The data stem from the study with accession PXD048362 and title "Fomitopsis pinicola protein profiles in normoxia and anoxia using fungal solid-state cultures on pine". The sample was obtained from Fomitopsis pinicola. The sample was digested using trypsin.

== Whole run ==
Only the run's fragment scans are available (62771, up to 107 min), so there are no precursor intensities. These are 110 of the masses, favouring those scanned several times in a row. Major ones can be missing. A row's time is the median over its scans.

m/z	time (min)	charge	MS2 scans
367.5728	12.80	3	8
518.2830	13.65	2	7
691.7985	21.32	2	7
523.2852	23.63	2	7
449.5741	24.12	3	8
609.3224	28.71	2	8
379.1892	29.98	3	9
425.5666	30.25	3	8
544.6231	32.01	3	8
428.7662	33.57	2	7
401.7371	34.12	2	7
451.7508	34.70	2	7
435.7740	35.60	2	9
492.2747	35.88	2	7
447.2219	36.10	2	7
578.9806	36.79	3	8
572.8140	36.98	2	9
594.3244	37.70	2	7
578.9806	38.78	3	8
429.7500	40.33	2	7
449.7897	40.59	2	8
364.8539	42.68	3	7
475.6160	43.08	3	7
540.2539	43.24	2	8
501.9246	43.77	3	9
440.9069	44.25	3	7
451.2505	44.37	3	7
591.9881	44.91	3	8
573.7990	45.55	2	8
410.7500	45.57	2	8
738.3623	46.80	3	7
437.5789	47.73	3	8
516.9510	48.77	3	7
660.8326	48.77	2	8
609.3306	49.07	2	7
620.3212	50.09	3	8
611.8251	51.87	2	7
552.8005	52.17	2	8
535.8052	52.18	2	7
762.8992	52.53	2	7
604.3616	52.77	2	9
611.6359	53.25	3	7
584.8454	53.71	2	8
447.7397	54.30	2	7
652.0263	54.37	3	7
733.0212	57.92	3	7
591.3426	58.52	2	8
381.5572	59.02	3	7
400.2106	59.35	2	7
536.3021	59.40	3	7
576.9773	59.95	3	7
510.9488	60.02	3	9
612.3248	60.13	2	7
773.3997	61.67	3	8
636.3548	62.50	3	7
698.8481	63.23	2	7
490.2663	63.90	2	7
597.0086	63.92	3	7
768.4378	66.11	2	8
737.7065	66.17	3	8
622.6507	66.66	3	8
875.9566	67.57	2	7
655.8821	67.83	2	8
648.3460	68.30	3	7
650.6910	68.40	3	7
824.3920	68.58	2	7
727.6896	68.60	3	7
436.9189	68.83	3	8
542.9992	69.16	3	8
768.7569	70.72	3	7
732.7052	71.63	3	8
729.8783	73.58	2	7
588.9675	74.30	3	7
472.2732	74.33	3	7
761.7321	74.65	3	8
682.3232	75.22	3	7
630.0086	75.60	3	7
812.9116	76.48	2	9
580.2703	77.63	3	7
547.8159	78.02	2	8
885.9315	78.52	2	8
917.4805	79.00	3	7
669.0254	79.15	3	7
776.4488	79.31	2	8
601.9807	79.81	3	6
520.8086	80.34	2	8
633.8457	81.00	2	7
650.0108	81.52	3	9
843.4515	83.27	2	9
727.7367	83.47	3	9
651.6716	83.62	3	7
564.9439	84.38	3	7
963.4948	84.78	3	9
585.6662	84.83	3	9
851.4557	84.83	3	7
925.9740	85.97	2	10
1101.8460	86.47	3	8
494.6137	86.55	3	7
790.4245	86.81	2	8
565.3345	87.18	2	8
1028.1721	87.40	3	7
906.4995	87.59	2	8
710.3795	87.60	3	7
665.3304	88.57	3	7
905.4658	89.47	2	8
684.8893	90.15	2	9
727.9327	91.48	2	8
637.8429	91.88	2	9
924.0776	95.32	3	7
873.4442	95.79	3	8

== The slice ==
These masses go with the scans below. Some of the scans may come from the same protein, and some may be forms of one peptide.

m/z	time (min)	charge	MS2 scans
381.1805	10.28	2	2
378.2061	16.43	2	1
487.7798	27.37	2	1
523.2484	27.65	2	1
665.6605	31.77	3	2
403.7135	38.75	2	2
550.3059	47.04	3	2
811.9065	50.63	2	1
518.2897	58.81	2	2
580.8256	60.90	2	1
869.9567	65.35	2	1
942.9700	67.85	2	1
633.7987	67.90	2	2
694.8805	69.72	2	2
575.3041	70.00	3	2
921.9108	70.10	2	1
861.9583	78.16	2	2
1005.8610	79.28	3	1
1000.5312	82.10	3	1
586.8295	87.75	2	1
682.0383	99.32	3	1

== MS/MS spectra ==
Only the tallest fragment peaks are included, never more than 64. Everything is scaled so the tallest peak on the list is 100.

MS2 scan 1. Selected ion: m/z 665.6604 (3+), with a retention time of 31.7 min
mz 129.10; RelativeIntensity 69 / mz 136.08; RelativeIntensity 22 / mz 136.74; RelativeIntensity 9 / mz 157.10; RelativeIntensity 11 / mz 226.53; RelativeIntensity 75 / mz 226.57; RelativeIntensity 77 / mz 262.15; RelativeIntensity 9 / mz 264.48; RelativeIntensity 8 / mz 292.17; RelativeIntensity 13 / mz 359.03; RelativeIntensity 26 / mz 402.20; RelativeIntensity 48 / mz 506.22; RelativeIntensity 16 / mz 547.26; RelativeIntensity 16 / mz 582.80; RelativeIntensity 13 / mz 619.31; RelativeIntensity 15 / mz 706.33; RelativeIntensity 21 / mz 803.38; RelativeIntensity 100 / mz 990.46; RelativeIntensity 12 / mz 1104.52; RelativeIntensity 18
Proposed sequence: YKENDKLSDVPSIDESR (near certain, 99%)
Peak annotations: 803.38 -> y7, 402.20 -> y7^2, 136.08 -> Imm-Y, 706.33 -> y6, 1104.52 -> y10, 547.26 -> b9^2, 506.22 -> y4, 619.31 -> y5, 292.17 -> b2, 262.15 -> y2

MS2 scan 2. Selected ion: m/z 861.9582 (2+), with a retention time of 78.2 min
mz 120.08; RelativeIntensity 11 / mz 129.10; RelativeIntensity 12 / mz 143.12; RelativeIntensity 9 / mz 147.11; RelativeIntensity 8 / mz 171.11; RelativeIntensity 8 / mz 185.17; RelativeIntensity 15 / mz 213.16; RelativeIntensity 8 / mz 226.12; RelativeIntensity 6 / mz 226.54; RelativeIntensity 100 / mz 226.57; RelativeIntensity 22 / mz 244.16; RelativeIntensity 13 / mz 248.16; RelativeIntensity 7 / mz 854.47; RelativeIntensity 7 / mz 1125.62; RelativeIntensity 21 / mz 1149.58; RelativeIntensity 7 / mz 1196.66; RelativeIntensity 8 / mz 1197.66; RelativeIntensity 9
Proposed sequence: VAAGPMAGTLSGLTTFTK (very likely, 90%)
Peak annotations: 1125.62 -> y11, 129.10 -> y1-H2O, 120.08 -> Imm-F, 1197.66 -> y12 iso1, 143.12 -> a2, 171.11 -> b2, 1196.66 -> y12, 147.11 -> y1, 854.47 -> y8, 248.16 -> y2, 226.12 -> AGP internal

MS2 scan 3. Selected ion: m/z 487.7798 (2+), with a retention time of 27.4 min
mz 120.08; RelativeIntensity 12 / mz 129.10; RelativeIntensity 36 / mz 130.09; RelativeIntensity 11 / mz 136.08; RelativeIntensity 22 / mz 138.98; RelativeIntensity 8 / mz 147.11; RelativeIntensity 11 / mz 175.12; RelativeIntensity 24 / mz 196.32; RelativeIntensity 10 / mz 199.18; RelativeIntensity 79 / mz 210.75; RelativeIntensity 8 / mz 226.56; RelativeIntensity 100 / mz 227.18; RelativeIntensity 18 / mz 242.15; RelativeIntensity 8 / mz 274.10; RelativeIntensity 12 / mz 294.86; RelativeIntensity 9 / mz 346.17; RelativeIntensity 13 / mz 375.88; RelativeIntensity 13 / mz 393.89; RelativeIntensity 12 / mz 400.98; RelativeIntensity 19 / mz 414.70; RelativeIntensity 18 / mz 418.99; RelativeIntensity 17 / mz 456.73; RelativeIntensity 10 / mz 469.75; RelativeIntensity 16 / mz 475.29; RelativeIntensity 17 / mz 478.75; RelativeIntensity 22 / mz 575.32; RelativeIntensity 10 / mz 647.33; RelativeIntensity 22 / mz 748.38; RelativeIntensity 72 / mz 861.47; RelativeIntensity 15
Proposed sequence: LLTGDIQSK (near certain, 99%)
Peak annotations: 199.18 -> a2, 748.38 -> y7, 129.10 -> y1-H2O, 647.33 -> y6, 227.18 -> b2, 475.29 -> y4, 861.47 -> y8, 274.10 -> TGD internal, 147.11 -> y1, 130.09 -> y1-NH3

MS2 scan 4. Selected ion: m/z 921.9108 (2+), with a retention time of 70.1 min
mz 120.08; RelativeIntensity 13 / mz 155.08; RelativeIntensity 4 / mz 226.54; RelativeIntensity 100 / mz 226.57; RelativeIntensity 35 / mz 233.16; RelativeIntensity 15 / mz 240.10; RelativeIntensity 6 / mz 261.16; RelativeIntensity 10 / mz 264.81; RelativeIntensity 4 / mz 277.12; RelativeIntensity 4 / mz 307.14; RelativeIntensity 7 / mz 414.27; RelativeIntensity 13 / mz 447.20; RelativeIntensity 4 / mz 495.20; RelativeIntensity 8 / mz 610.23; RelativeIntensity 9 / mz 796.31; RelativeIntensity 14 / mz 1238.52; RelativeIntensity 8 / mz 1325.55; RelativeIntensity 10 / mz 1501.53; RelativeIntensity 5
Proposed sequence: IFEQSTNNIWDGMC(cam)K (near certain, 99%)
Peak annotations: 233.16 -> a2, 796.31 -> y6, 120.08 -> Imm-F, 261.16 -> b2, 1325.55 -> y11, 610.23 -> y5, 1238.52 -> y10, 495.20 -> y4, 307.14 -> y2

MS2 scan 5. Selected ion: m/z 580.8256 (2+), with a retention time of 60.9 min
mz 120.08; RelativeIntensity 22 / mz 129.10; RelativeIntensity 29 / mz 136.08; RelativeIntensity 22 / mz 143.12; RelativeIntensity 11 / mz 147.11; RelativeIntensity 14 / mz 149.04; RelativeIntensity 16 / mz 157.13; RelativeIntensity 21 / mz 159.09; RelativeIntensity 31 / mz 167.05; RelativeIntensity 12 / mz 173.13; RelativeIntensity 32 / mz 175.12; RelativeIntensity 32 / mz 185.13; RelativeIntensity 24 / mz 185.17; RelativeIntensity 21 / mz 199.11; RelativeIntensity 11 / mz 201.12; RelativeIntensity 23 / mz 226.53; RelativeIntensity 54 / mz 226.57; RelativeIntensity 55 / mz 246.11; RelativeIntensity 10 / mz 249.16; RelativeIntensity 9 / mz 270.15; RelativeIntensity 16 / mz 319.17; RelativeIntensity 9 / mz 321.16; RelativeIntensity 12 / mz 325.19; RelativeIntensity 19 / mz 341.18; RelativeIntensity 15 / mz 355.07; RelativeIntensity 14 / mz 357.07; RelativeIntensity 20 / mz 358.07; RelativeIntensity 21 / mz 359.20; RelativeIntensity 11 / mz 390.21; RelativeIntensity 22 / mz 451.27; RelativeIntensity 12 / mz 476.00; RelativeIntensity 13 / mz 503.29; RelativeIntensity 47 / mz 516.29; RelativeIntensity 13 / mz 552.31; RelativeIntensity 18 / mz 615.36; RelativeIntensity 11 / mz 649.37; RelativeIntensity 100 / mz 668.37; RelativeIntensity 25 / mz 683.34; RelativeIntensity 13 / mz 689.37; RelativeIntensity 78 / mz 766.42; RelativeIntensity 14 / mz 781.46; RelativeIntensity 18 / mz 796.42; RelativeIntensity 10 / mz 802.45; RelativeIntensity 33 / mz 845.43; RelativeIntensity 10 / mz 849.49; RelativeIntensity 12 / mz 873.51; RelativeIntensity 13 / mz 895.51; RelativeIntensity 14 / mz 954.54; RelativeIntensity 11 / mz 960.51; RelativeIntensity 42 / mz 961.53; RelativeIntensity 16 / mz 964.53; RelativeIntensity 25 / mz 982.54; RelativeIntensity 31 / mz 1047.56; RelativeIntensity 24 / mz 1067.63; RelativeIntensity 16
Proposed sequence: LSSAIWLAGSR (near certain, 99%)
Peak annotations: 689.37 -> y6, 503.29 -> y5, 960.51 -> y9, 802.45 -> y7, 175.12 -> y1, 173.13 -> a2, 159.09 -> Imm-W, 1047.56 -> y10, 201.12 -> b2, 390.21 -> y4, 270.15 -> b3-H2O, 341.18 -> b4-H2O, 873.51 -> y8, 359.20 -> b4, 246.11 -> SSA internal, 319.17 -> y3

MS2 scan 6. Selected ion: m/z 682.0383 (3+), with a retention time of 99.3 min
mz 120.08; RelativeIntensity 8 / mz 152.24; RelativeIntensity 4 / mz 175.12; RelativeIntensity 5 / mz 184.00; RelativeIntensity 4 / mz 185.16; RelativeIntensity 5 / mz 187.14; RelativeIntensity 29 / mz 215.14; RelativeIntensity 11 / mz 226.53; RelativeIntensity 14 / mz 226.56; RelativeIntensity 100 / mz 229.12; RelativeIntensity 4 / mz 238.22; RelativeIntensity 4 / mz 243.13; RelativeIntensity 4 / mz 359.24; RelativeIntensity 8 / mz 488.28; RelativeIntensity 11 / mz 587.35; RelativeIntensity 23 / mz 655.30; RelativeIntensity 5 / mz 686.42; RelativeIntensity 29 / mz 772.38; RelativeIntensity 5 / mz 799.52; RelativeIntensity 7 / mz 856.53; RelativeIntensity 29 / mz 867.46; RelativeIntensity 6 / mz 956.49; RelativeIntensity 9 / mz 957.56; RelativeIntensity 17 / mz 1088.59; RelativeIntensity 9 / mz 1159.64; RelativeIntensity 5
Proposed sequence: TLEEEAVLAMTGIVVEALR (near certain, 99%)
Peak annotations: 686.42 -> y6, 856.53 -> y8, 187.14 -> a2, 587.35 -> y5, 957.56 -> y9, 215.14 -> b2, 488.28 -> y4, 1088.59 -> y10, 956.49 -> b9, 359.24 -> y3, 799.52 -> y7, 867.46 -> b8-H2O, 772.38 -> b7, 175.12 -> y1, 655.30 -> b6-H2O, 1159.64 -> y11, 243.13 -> LE internal, 229.12 -> VE internal

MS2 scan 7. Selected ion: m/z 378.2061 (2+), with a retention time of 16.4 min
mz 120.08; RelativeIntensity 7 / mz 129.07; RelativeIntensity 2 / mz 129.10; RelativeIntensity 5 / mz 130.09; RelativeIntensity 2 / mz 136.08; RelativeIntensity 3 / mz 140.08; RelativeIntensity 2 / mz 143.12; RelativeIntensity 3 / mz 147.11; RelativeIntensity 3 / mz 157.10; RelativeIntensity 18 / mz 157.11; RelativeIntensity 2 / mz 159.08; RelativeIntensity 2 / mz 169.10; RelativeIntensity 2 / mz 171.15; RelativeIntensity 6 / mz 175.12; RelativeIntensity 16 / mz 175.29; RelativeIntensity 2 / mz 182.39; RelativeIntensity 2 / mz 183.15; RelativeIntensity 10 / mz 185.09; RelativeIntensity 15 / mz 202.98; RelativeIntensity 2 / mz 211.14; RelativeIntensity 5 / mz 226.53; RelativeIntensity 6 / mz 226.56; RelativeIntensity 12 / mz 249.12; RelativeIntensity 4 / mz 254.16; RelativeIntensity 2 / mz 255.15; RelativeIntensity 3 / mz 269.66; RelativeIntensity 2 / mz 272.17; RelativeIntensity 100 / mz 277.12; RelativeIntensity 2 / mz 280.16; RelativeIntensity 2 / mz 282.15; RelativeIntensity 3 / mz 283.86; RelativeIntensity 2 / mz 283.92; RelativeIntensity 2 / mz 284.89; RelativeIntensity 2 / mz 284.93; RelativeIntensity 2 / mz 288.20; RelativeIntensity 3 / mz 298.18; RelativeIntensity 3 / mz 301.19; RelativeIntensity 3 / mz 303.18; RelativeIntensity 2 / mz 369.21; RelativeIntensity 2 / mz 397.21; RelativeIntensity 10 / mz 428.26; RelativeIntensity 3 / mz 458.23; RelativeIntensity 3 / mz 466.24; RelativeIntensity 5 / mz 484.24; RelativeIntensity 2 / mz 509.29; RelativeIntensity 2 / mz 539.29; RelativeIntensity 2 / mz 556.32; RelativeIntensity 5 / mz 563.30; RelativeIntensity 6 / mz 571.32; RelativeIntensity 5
Proposed sequence: SPIADPR (very likely, 95%)
Peak annotations: 272.17 -> y2, 157.10 -> a2, 175.12 -> y1, 185.09 -> b2, 397.21 -> PIAD internal, 183.15 -> PI-CO internal, 571.32 -> y5, 211.14 -> PI internal, 458.23 -> y4, 298.18 -> b3, 255.15 -> y2-NH3, 484.24 -> b5, 369.21 -> b4, 280.16 -> b3-H2O, 254.16 -> y2-H2O, 157.11 -> y1-H2O

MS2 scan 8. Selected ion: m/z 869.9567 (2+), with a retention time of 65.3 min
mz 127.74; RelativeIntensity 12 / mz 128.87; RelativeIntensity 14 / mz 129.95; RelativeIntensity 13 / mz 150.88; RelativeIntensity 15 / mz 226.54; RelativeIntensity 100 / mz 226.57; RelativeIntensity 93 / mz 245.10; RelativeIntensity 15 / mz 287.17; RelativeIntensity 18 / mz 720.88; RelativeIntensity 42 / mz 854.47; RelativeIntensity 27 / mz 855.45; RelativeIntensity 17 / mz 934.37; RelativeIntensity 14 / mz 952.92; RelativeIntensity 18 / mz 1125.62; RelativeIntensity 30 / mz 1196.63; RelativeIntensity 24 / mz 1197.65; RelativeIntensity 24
Relative to scan 2, the neutral mass is about 16.00 Da heavier. Shared peaks include that scan's y8, y11 and y12.
Proposed sequence: VAAGPM(ox)AGTLSGLTTFTK (toss-up, 60%)
Peak annotations: 720.88 -> y14^2, 1125.62 -> y11, 854.47 -> y8, 1197.65 -> y12 iso1, 1196.63 -> y12

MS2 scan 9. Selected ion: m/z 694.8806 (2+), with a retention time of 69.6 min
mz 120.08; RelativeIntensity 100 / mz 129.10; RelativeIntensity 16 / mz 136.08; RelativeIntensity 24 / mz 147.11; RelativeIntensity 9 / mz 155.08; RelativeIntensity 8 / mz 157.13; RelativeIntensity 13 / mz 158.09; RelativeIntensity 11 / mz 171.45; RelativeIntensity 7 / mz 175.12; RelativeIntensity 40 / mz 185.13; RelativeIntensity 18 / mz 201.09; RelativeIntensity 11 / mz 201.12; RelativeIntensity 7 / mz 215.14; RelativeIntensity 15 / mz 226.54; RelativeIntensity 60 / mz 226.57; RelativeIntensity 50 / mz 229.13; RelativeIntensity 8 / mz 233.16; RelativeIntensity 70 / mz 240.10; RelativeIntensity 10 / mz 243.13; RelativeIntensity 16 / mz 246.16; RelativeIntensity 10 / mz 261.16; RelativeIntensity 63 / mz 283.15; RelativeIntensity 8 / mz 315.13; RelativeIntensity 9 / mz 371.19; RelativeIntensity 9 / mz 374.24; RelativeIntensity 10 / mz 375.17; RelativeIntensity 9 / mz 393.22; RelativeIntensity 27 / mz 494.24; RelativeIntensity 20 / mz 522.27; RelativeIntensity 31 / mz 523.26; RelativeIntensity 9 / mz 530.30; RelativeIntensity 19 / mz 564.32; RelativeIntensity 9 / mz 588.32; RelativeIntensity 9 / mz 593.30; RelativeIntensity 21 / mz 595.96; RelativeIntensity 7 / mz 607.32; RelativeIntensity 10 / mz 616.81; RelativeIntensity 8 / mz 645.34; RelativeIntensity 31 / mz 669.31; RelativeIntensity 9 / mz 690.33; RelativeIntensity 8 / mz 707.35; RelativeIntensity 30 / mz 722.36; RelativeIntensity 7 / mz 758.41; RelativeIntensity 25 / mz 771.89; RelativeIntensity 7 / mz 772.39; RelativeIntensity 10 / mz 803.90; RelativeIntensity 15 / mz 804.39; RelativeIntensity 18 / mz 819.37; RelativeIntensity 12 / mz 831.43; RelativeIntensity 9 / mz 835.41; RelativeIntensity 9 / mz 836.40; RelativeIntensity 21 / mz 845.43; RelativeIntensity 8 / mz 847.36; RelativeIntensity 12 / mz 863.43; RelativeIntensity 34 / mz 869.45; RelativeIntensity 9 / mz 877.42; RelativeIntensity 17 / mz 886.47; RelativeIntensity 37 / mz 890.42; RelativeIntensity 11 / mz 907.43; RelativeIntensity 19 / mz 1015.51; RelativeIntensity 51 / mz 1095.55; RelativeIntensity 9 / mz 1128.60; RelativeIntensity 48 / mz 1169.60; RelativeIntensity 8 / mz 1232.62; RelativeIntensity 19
Proposed sequence: IFLEQIDIQNR (near certain, 99%)
Peak annotations: 120.08 -> Imm-F, 233.16 -> a2, 261.16 -> b2, 1015.51 -> y8, 1128.60 -> y9, 175.12 -> y1, 886.47 -> y7, 645.34 -> y5, 758.41 -> y6, 530.30 -> y4, 243.13 -> LE internal, 215.14 -> LE-CO internal, 158.09 -> y1-NH3, 374.24 -> b3, 869.45 -> y7-NH3

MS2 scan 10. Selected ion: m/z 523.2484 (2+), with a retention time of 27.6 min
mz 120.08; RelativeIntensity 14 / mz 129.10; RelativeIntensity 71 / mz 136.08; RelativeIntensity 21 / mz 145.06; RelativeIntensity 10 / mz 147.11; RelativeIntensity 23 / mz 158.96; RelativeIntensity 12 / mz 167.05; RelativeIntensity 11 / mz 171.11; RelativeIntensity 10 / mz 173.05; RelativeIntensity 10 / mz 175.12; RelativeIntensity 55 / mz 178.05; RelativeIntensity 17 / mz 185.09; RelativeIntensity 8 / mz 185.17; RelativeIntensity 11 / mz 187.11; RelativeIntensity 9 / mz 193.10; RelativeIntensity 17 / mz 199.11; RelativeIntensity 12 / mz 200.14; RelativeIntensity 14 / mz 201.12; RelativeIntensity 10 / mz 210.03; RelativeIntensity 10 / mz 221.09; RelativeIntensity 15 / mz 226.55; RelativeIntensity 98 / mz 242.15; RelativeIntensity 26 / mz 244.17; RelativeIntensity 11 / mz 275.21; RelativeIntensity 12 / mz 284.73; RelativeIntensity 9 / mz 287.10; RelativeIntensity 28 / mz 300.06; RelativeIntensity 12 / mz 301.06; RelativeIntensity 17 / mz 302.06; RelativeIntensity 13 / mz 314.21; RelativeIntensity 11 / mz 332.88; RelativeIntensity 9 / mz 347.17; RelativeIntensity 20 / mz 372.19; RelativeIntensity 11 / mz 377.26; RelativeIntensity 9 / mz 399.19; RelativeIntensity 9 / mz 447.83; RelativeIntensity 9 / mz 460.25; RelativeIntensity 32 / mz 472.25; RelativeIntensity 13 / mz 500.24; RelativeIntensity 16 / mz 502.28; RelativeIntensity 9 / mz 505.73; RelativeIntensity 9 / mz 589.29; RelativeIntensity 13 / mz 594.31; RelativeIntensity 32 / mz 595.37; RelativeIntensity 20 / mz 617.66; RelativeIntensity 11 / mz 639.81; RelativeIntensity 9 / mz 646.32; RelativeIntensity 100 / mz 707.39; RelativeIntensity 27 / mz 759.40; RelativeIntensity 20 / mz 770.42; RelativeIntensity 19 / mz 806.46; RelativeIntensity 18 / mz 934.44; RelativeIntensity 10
Proposed sequence: GDNLGEIGDR (near certain, 99%)
Peak annotations: 646.32 -> y6, 175.12 -> y1, 460.25 -> y4, 287.10 -> b3, 759.40 -> y7, 347.17 -> y3, 589.29 -> y5, 173.05 -> b2, 145.06 -> a2

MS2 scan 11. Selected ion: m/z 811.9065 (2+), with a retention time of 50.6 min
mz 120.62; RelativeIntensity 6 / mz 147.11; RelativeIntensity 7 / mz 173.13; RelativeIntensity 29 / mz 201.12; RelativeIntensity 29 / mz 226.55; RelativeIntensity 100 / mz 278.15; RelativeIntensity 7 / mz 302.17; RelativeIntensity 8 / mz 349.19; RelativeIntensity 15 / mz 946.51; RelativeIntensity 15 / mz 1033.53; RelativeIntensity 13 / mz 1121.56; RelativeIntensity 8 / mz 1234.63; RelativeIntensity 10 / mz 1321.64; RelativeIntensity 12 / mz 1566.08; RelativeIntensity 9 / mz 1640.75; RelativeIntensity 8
Proposed sequence: SLTSGGSSGGEGALIAMK (very likely, 90%)
Peak annotations: 201.12 -> b2, 173.13 -> a2, 349.19 -> y3, 946.51 -> y10, 1033.53 -> y11, 1321.64 -> y15, 1234.63 -> y14, 302.17 -> b3, 278.15 -> y2, 147.11 -> y1

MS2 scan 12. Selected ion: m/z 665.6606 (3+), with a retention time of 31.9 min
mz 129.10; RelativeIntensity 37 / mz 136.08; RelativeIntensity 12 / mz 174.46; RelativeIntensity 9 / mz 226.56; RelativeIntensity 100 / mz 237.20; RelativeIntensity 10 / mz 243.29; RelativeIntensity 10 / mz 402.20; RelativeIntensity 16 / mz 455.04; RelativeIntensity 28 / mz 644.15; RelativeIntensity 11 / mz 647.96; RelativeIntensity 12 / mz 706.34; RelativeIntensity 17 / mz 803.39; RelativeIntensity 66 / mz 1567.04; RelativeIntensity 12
The same precursor as scan 1 and at about the same time. Shared peaks include scan 1's y6, y7 and y7^2.
Proposed sequence: YKENDKLSDVPSIDESR (toss-up, 60%)
Peak annotations: 803.39 -> y7, 706.34 -> y6, 402.20 -> y7^2, 136.08 -> Imm-Y

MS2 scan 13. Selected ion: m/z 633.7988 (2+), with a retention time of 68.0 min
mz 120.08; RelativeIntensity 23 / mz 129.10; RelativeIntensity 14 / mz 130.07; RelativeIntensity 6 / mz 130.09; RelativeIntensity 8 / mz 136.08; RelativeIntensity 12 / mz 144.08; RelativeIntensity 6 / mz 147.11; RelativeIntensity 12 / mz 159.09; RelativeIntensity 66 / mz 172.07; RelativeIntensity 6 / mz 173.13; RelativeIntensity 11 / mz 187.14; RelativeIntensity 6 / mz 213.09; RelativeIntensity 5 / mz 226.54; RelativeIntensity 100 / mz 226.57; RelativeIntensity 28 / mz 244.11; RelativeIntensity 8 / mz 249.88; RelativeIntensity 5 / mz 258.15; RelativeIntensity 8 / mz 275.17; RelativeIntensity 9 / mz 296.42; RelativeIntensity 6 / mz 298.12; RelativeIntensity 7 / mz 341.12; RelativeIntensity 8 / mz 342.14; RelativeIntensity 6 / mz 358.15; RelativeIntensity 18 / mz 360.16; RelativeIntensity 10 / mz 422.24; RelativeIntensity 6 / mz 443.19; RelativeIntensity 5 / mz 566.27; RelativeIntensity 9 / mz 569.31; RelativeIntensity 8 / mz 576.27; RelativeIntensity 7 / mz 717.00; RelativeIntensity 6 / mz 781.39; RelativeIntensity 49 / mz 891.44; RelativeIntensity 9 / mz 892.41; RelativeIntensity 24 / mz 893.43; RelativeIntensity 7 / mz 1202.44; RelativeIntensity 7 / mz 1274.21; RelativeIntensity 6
Proposed sequence: NGWQPDFFQK (near certain, 99%)
Peak annotations: 159.09 -> Imm-W, 781.39 -> y6, 120.08 -> Imm-F, 358.15 -> b3, 129.10 -> y1-H2O, 147.11 -> y1, 360.16 -> PDF internal, 275.17 -> y2, 891.44 -> y7-H2O, 130.09 -> y1-NH3, 569.31 -> y4, 341.12 -> b3-NH3, 258.15 -> y2-NH3, 244.11 -> GW internal, 172.07 -> b2, 422.24 -> y3, 144.08 -> a2, 213.09 -> PD internal

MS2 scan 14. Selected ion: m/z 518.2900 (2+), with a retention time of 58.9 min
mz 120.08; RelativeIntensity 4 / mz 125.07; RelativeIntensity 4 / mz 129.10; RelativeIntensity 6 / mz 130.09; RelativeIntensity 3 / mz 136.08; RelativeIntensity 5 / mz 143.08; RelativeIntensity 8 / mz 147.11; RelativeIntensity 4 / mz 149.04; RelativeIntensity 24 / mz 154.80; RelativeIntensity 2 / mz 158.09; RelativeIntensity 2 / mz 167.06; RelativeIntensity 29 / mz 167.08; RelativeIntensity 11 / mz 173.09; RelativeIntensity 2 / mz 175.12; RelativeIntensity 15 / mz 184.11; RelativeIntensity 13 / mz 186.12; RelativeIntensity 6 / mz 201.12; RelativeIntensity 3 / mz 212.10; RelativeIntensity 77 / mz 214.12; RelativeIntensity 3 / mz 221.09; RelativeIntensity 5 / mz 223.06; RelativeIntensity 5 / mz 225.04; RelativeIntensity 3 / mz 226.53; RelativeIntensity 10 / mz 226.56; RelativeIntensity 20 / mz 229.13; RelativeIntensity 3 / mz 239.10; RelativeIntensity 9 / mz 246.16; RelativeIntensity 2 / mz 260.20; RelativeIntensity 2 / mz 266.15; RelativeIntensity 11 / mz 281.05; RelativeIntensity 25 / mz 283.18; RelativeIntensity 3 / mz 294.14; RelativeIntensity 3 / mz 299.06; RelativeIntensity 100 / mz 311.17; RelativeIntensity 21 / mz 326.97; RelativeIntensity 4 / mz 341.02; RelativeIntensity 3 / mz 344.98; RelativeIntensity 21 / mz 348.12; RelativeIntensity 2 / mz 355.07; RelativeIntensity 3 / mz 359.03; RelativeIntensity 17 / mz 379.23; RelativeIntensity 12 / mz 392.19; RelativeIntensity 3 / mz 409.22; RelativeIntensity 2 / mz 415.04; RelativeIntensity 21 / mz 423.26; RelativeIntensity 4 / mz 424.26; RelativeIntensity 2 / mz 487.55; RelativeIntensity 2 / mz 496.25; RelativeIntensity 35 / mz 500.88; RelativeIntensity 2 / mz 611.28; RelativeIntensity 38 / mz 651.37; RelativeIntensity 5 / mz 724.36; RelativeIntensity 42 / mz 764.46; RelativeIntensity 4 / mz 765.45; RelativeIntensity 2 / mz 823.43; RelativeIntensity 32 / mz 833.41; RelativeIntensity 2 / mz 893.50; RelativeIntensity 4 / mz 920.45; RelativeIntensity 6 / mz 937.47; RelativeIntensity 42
Proposed sequence: AAELDIYLK (very likely, 90%)
Peak annotations: 143.08 -> b2, 129.10 -> y1-H2O, 136.08 -> Imm-Y, 651.37 -> y5, 147.11 -> y1, 764.46 -> y6, 423.26 -> y3, 893.50 -> y7, 125.07 -> b2-H2O, 130.09 -> y1-NH3, 260.20 -> y2

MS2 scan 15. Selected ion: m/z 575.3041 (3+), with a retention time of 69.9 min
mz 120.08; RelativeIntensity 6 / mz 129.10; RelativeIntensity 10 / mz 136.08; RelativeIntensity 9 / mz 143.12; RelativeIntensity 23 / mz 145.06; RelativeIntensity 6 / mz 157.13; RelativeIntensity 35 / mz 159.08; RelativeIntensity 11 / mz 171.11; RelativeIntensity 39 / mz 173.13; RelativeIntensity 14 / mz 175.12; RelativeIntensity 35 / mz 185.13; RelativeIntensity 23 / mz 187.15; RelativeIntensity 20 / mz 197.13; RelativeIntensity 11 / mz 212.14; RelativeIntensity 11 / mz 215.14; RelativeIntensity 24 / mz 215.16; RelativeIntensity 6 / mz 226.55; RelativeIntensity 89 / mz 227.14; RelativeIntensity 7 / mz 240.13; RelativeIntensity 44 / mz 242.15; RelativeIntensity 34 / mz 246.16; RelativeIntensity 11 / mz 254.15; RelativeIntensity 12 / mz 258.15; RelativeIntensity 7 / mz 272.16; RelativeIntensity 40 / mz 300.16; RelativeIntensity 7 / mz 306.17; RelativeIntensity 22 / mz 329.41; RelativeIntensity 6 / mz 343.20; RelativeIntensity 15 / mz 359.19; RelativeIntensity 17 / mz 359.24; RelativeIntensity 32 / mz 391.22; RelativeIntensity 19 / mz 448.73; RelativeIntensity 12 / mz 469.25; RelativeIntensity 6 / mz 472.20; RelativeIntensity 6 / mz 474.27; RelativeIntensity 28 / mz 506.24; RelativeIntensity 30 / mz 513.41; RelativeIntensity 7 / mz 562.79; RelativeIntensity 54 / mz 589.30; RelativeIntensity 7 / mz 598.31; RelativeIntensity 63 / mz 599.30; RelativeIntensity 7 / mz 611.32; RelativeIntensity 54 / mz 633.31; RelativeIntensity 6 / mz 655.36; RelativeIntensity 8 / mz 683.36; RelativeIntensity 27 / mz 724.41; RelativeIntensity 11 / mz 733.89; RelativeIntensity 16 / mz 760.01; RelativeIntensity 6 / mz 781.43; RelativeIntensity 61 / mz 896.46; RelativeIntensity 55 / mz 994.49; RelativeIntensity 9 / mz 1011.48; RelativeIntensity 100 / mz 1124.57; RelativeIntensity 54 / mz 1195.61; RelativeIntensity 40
Proposed sequence: GSITGLALDDGLHDLAR (near certain, 99%)
Peak annotations: 1011.48 -> y9, 598.31 -> y11^2, 781.43 -> y7, 896.46 -> y8, 1124.57 -> y10, 611.32 -> y5, 562.79 -> y10^2, 240.13 -> b3-H2O, 272.16 -> ITG internal, 1195.61 -> y11, 171.11 -> GL internal, 157.13 -> LA-CO internal, 175.12 -> y1, 242.15 -> GLA internal, 359.24 -> y3, 506.24 -> y9^2, 474.27 -> y4, 683.36 -> y13^2, 215.14 -> IT internal, 143.12 -> GL-CO internal, 185.13 -> LA internal, 306.17 -> y5^2, 187.15 -> IT-CO internal, 391.22 -> y7^2, 359.19 -> b4, 733.89 -> y14^2, 343.20 -> TGLA internal, 254.15 -> ITG-H2O internal, 448.73 -> y8^2, 159.08 -> TG internal, 246.16 -> y2, 724.41 -> y6, 197.13 -> IT-H2O internal, 300.16 -> ALD internal, 589.30 -> y11-H2O^2, 258.15 -> b3, 145.06 -> b2

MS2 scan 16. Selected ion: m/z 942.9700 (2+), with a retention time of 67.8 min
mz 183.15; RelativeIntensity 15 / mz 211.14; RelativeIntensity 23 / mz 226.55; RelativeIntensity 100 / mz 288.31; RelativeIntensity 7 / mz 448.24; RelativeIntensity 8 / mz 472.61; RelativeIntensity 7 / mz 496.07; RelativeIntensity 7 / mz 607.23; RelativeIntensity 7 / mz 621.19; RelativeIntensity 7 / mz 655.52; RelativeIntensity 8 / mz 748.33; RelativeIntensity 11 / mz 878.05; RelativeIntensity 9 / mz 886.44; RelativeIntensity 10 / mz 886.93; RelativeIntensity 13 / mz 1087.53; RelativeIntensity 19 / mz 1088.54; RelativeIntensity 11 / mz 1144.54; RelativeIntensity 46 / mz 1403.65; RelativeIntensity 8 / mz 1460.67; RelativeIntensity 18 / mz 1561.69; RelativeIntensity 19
Proposed sequence: LPLTGC(cam)VGPLEGQDC(cam)IR (near certain, 99%)
Peak annotations: 1144.54 -> y10, 211.14 -> b2, 1561.69 -> y14, 1087.53 -> y9, 1460.67 -> y13, 183.15 -> a2, 748.33 -> y6, 886.44 -> y16^2, 448.24 -> y3, 1403.65 -> y12

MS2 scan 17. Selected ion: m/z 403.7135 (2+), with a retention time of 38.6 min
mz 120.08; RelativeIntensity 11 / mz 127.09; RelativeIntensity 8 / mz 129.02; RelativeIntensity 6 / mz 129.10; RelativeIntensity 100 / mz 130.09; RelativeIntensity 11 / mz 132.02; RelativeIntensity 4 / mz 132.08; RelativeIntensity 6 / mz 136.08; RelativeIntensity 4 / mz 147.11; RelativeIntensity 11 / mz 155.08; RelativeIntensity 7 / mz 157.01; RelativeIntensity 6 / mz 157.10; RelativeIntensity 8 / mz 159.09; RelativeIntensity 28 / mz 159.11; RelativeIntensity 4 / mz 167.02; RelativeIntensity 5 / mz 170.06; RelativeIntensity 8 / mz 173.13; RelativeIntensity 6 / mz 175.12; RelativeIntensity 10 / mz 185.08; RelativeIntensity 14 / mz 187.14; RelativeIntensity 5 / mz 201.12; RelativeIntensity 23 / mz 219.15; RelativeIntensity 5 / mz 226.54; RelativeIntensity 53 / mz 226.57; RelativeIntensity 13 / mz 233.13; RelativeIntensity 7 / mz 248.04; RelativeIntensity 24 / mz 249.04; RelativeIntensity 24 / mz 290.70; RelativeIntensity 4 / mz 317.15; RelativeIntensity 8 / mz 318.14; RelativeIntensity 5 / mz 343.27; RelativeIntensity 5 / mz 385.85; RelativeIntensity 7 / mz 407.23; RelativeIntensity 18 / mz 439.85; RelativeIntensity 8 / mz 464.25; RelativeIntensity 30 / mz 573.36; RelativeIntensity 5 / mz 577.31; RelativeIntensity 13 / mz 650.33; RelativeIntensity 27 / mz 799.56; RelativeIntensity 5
Proposed sequence: GVWGPYK (very likely, 95%)
Peak annotations: 129.10 -> a2, 464.25 -> y4, 159.09 -> Imm-W, 650.33 -> y5, 407.23 -> y3, 147.11 -> y1, 130.09 -> y1-NH3, 157.10 -> b2, 317.15 -> y5-NH3^2, 127.09 -> GP-CO internal, 155.08 -> GP internal, 318.14 -> GPY internal, 136.08 -> Imm-Y

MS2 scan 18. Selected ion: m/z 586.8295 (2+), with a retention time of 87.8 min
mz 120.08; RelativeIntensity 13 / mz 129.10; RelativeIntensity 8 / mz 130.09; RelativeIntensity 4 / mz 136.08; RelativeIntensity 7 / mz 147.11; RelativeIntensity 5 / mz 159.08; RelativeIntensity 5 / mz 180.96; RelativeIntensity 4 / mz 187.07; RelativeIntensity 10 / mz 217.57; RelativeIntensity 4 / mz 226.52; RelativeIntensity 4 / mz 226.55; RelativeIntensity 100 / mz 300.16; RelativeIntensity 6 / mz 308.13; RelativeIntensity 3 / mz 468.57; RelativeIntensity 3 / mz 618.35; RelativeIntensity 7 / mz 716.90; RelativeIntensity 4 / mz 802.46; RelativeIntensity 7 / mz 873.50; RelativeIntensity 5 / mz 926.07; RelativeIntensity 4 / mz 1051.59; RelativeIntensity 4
Proposed sequence: DALAALAEIASK (very likely, 90%)
Peak annotations: 187.07 -> b2, 129.10 -> y1-H2O, 802.46 -> y8, 618.35 -> y6, 300.16 -> b3, 159.08 -> a2, 147.11 -> y1, 873.50 -> y9, 130.09 -> y1-NH3

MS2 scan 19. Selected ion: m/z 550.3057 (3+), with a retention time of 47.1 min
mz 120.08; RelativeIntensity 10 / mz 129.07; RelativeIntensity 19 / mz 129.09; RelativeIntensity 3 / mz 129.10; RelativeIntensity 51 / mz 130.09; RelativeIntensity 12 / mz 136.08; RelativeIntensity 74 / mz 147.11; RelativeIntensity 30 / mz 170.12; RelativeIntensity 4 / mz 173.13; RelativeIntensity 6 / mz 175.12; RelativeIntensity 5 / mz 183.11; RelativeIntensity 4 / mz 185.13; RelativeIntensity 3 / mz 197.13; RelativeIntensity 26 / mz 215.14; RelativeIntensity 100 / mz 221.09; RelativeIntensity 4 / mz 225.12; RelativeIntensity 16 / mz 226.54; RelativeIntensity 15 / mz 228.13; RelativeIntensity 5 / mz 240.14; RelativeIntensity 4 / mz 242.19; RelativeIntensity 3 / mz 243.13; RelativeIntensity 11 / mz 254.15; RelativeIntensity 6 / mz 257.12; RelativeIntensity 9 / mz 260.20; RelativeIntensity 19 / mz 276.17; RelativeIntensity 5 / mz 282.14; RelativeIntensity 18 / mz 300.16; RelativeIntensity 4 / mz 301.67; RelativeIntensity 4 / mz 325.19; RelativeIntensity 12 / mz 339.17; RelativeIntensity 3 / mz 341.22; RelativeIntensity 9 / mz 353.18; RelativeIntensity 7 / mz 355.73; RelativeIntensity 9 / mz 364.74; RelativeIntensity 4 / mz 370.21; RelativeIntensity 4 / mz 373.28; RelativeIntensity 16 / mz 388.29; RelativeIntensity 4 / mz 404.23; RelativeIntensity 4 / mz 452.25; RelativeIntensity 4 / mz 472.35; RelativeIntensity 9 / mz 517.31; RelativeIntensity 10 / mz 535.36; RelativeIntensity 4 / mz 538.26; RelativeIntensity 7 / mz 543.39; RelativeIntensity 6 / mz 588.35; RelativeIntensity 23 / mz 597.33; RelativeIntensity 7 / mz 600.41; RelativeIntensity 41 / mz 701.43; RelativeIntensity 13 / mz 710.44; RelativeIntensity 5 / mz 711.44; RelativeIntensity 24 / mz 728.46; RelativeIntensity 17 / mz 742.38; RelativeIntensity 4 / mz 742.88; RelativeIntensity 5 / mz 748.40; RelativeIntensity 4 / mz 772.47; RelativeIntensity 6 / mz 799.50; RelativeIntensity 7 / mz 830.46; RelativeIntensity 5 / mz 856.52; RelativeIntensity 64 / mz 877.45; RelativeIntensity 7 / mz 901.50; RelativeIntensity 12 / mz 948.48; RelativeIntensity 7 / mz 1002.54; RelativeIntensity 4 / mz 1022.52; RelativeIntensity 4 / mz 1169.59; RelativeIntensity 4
Proposed sequence: KYNLTQEAIALQTR (near certain, 99%)
Peak annotations: 136.08 -> Imm-Y, 588.35 -> y5, 701.43 -> y6, 901.50 -> y8, 517.31 -> y4, 877.45 -> b7, 948.48 -> b8, 772.47 -> y7, 175.12 -> y1, 276.17 -> y2, 404.23 -> y3, 748.40 -> b6, 301.67 -> b5-H2O^2
Probable co-eluting peptide: EIGAQGAVLLK [z=2] - 147.11 -> y1, 243.13 -> b2, 260.20 -> y2, 300.16 -> b3, 373.28 -> y3, 472.35 -> y4, 543.39 -> y5, 600.41 -> y6, 856.52 -> y9

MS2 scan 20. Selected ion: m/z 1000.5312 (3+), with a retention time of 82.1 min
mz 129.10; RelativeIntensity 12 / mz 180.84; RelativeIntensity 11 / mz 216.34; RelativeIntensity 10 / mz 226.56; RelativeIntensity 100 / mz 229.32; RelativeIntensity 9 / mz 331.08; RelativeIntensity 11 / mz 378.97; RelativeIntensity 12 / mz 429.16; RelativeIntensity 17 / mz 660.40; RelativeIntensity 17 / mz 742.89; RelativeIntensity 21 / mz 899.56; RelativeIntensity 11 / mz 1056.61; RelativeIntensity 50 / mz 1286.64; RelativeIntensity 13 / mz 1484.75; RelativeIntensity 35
Proposed sequence: MIKPVNYIVITDGAPTDDPEAVIVTTAR (toss-up, 60%)
Peak annotations: 1056.61 -> y10, 1484.75 -> y14, 742.89 -> y14^2, 660.40 -> y6, 429.16 -> PTDD internal, 1286.64 -> y12

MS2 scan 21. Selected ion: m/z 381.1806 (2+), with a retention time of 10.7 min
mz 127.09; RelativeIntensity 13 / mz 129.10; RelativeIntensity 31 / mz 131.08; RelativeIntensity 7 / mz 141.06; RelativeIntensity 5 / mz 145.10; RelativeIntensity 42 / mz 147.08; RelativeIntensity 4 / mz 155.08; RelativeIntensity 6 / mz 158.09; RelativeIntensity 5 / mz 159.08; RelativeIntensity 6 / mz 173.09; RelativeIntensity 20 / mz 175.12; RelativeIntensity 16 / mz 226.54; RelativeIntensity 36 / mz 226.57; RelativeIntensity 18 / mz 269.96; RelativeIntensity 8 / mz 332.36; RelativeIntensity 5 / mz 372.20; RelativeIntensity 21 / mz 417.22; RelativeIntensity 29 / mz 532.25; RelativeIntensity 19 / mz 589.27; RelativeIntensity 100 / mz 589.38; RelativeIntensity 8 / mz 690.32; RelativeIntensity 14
Proposed sequence: ATGDNQR (near certain, 99%)
Peak annotations: 589.27 -> y5, 145.10 -> a2, 417.22 -> y3, 173.09 -> b2, 532.25 -> y4, 175.12 -> y1, 690.32 -> y6, 131.08 -> TG-CO internal, 159.08 -> TG internal, 155.08 -> b2-H2O, 158.09 -> y1-NH3, 141.06 -> TG-H2O internal

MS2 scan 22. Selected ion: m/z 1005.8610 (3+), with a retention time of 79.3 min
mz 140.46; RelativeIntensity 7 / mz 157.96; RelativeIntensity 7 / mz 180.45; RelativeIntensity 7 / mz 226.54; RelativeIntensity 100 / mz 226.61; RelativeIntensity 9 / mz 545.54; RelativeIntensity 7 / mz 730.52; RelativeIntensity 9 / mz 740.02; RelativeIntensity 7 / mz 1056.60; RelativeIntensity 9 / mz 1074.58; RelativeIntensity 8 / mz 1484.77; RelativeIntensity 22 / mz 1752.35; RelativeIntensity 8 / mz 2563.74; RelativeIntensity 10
Proposed sequence: M(ox)IKPVNYIVITDGAPTDDPEAVIVTTAR (toss-up, 60%)
Peak annotations: 1484.77 -> y14, 1056.60 -> y10, 1074.58 -> b9

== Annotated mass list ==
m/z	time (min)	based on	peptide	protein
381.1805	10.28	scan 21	ATGDNQR	Pentulose kinase (S8EF49)
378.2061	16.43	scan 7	SPIADPR	Pentulose kinase (S8EF49)
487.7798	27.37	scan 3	LLTGDIQSK	Glutamate-rich WD repeat-containing protein 1 (S8EAC4)
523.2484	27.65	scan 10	GDNLGEIGDR	Pentulose kinase (S8EF49)
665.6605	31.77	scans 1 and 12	YKENDKLSDVPSIDESR	Pentulose kinase (S8EF49)
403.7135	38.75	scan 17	GVWGPYK	Pentulose kinase (S8EF49)
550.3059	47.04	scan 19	KYNLTQEAIALQTR	Pentulose kinase (S8EF49)
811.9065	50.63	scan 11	SLTSGGSSGGEGALIAMK	amidase (S8EMD2)
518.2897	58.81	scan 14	AAELDIYLK	amidase (S8EMD2)
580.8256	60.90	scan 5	LSSAIWLAGSR	amidase (S8EMD2)
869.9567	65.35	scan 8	VAAGPM(ox)AGTLSGLTTFTK (uncertain)	amidase (S8EMD2), if the peptide is right
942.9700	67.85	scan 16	LPLTGC(cam)VGPLEGQDC(cam)IR	amidase (S8EMD2)
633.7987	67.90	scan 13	NGWQPDFFQK	Pentulose kinase (S8EF49)
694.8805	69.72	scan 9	IFLEQIDIQNR	Pentulose kinase (S8EF49)
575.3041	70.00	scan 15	GSITGLALDDGLHDLAR	Pentulose kinase (S8EF49)
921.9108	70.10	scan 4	IFEQSTNNIWDGMC(cam)K	Pentulose kinase (S8EF49)
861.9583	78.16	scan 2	VAAGPMAGTLSGLTTFTK	amidase (S8EMD2)
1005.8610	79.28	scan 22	M(ox)IKPVNYIVITDGAPTDDPEAVIVTTAR (uncertain)	VWFA domain-containing protein (S8FKA5), if the peptide is right
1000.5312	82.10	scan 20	MIKPVNYIVITDGAPTDDPEAVIVTTAR (uncertain)	VWFA domain-containing protein (S8FKA5), if the peptide is right
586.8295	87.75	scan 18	DALAALAEIASK	VWFA domain-containing protein (S8FKA5)
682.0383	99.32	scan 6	TLEEEAVLAMTGIVVEALR	amidase (S8EMD2)

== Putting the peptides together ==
- Scans 1, 4, 7, 9, 10, 13, 15, 17, 19 and 21: 10 peptides of Pentulose kinase (FOMPIDRAFT_1116683, S8EF49, Fomitopsis schrenkii). These scans cover residues 46-60, 102-111, 180-186, 202-211, 278-294, 320-326, 409-415, 418-448 and 559-569 of its 579 residues. Scan 12 may belong here too.
- Scans 2, 5, 6, 11, 14 and 16: 6 peptides of amidase (FOMPIDRAFT_1113035, S8EMD2, Fomitopsis schrenkii). These scans cover residues 107-115, 201-218, 251-285, 369-379 and 537-555 of its 562 residues. Scan 8 may belong here too.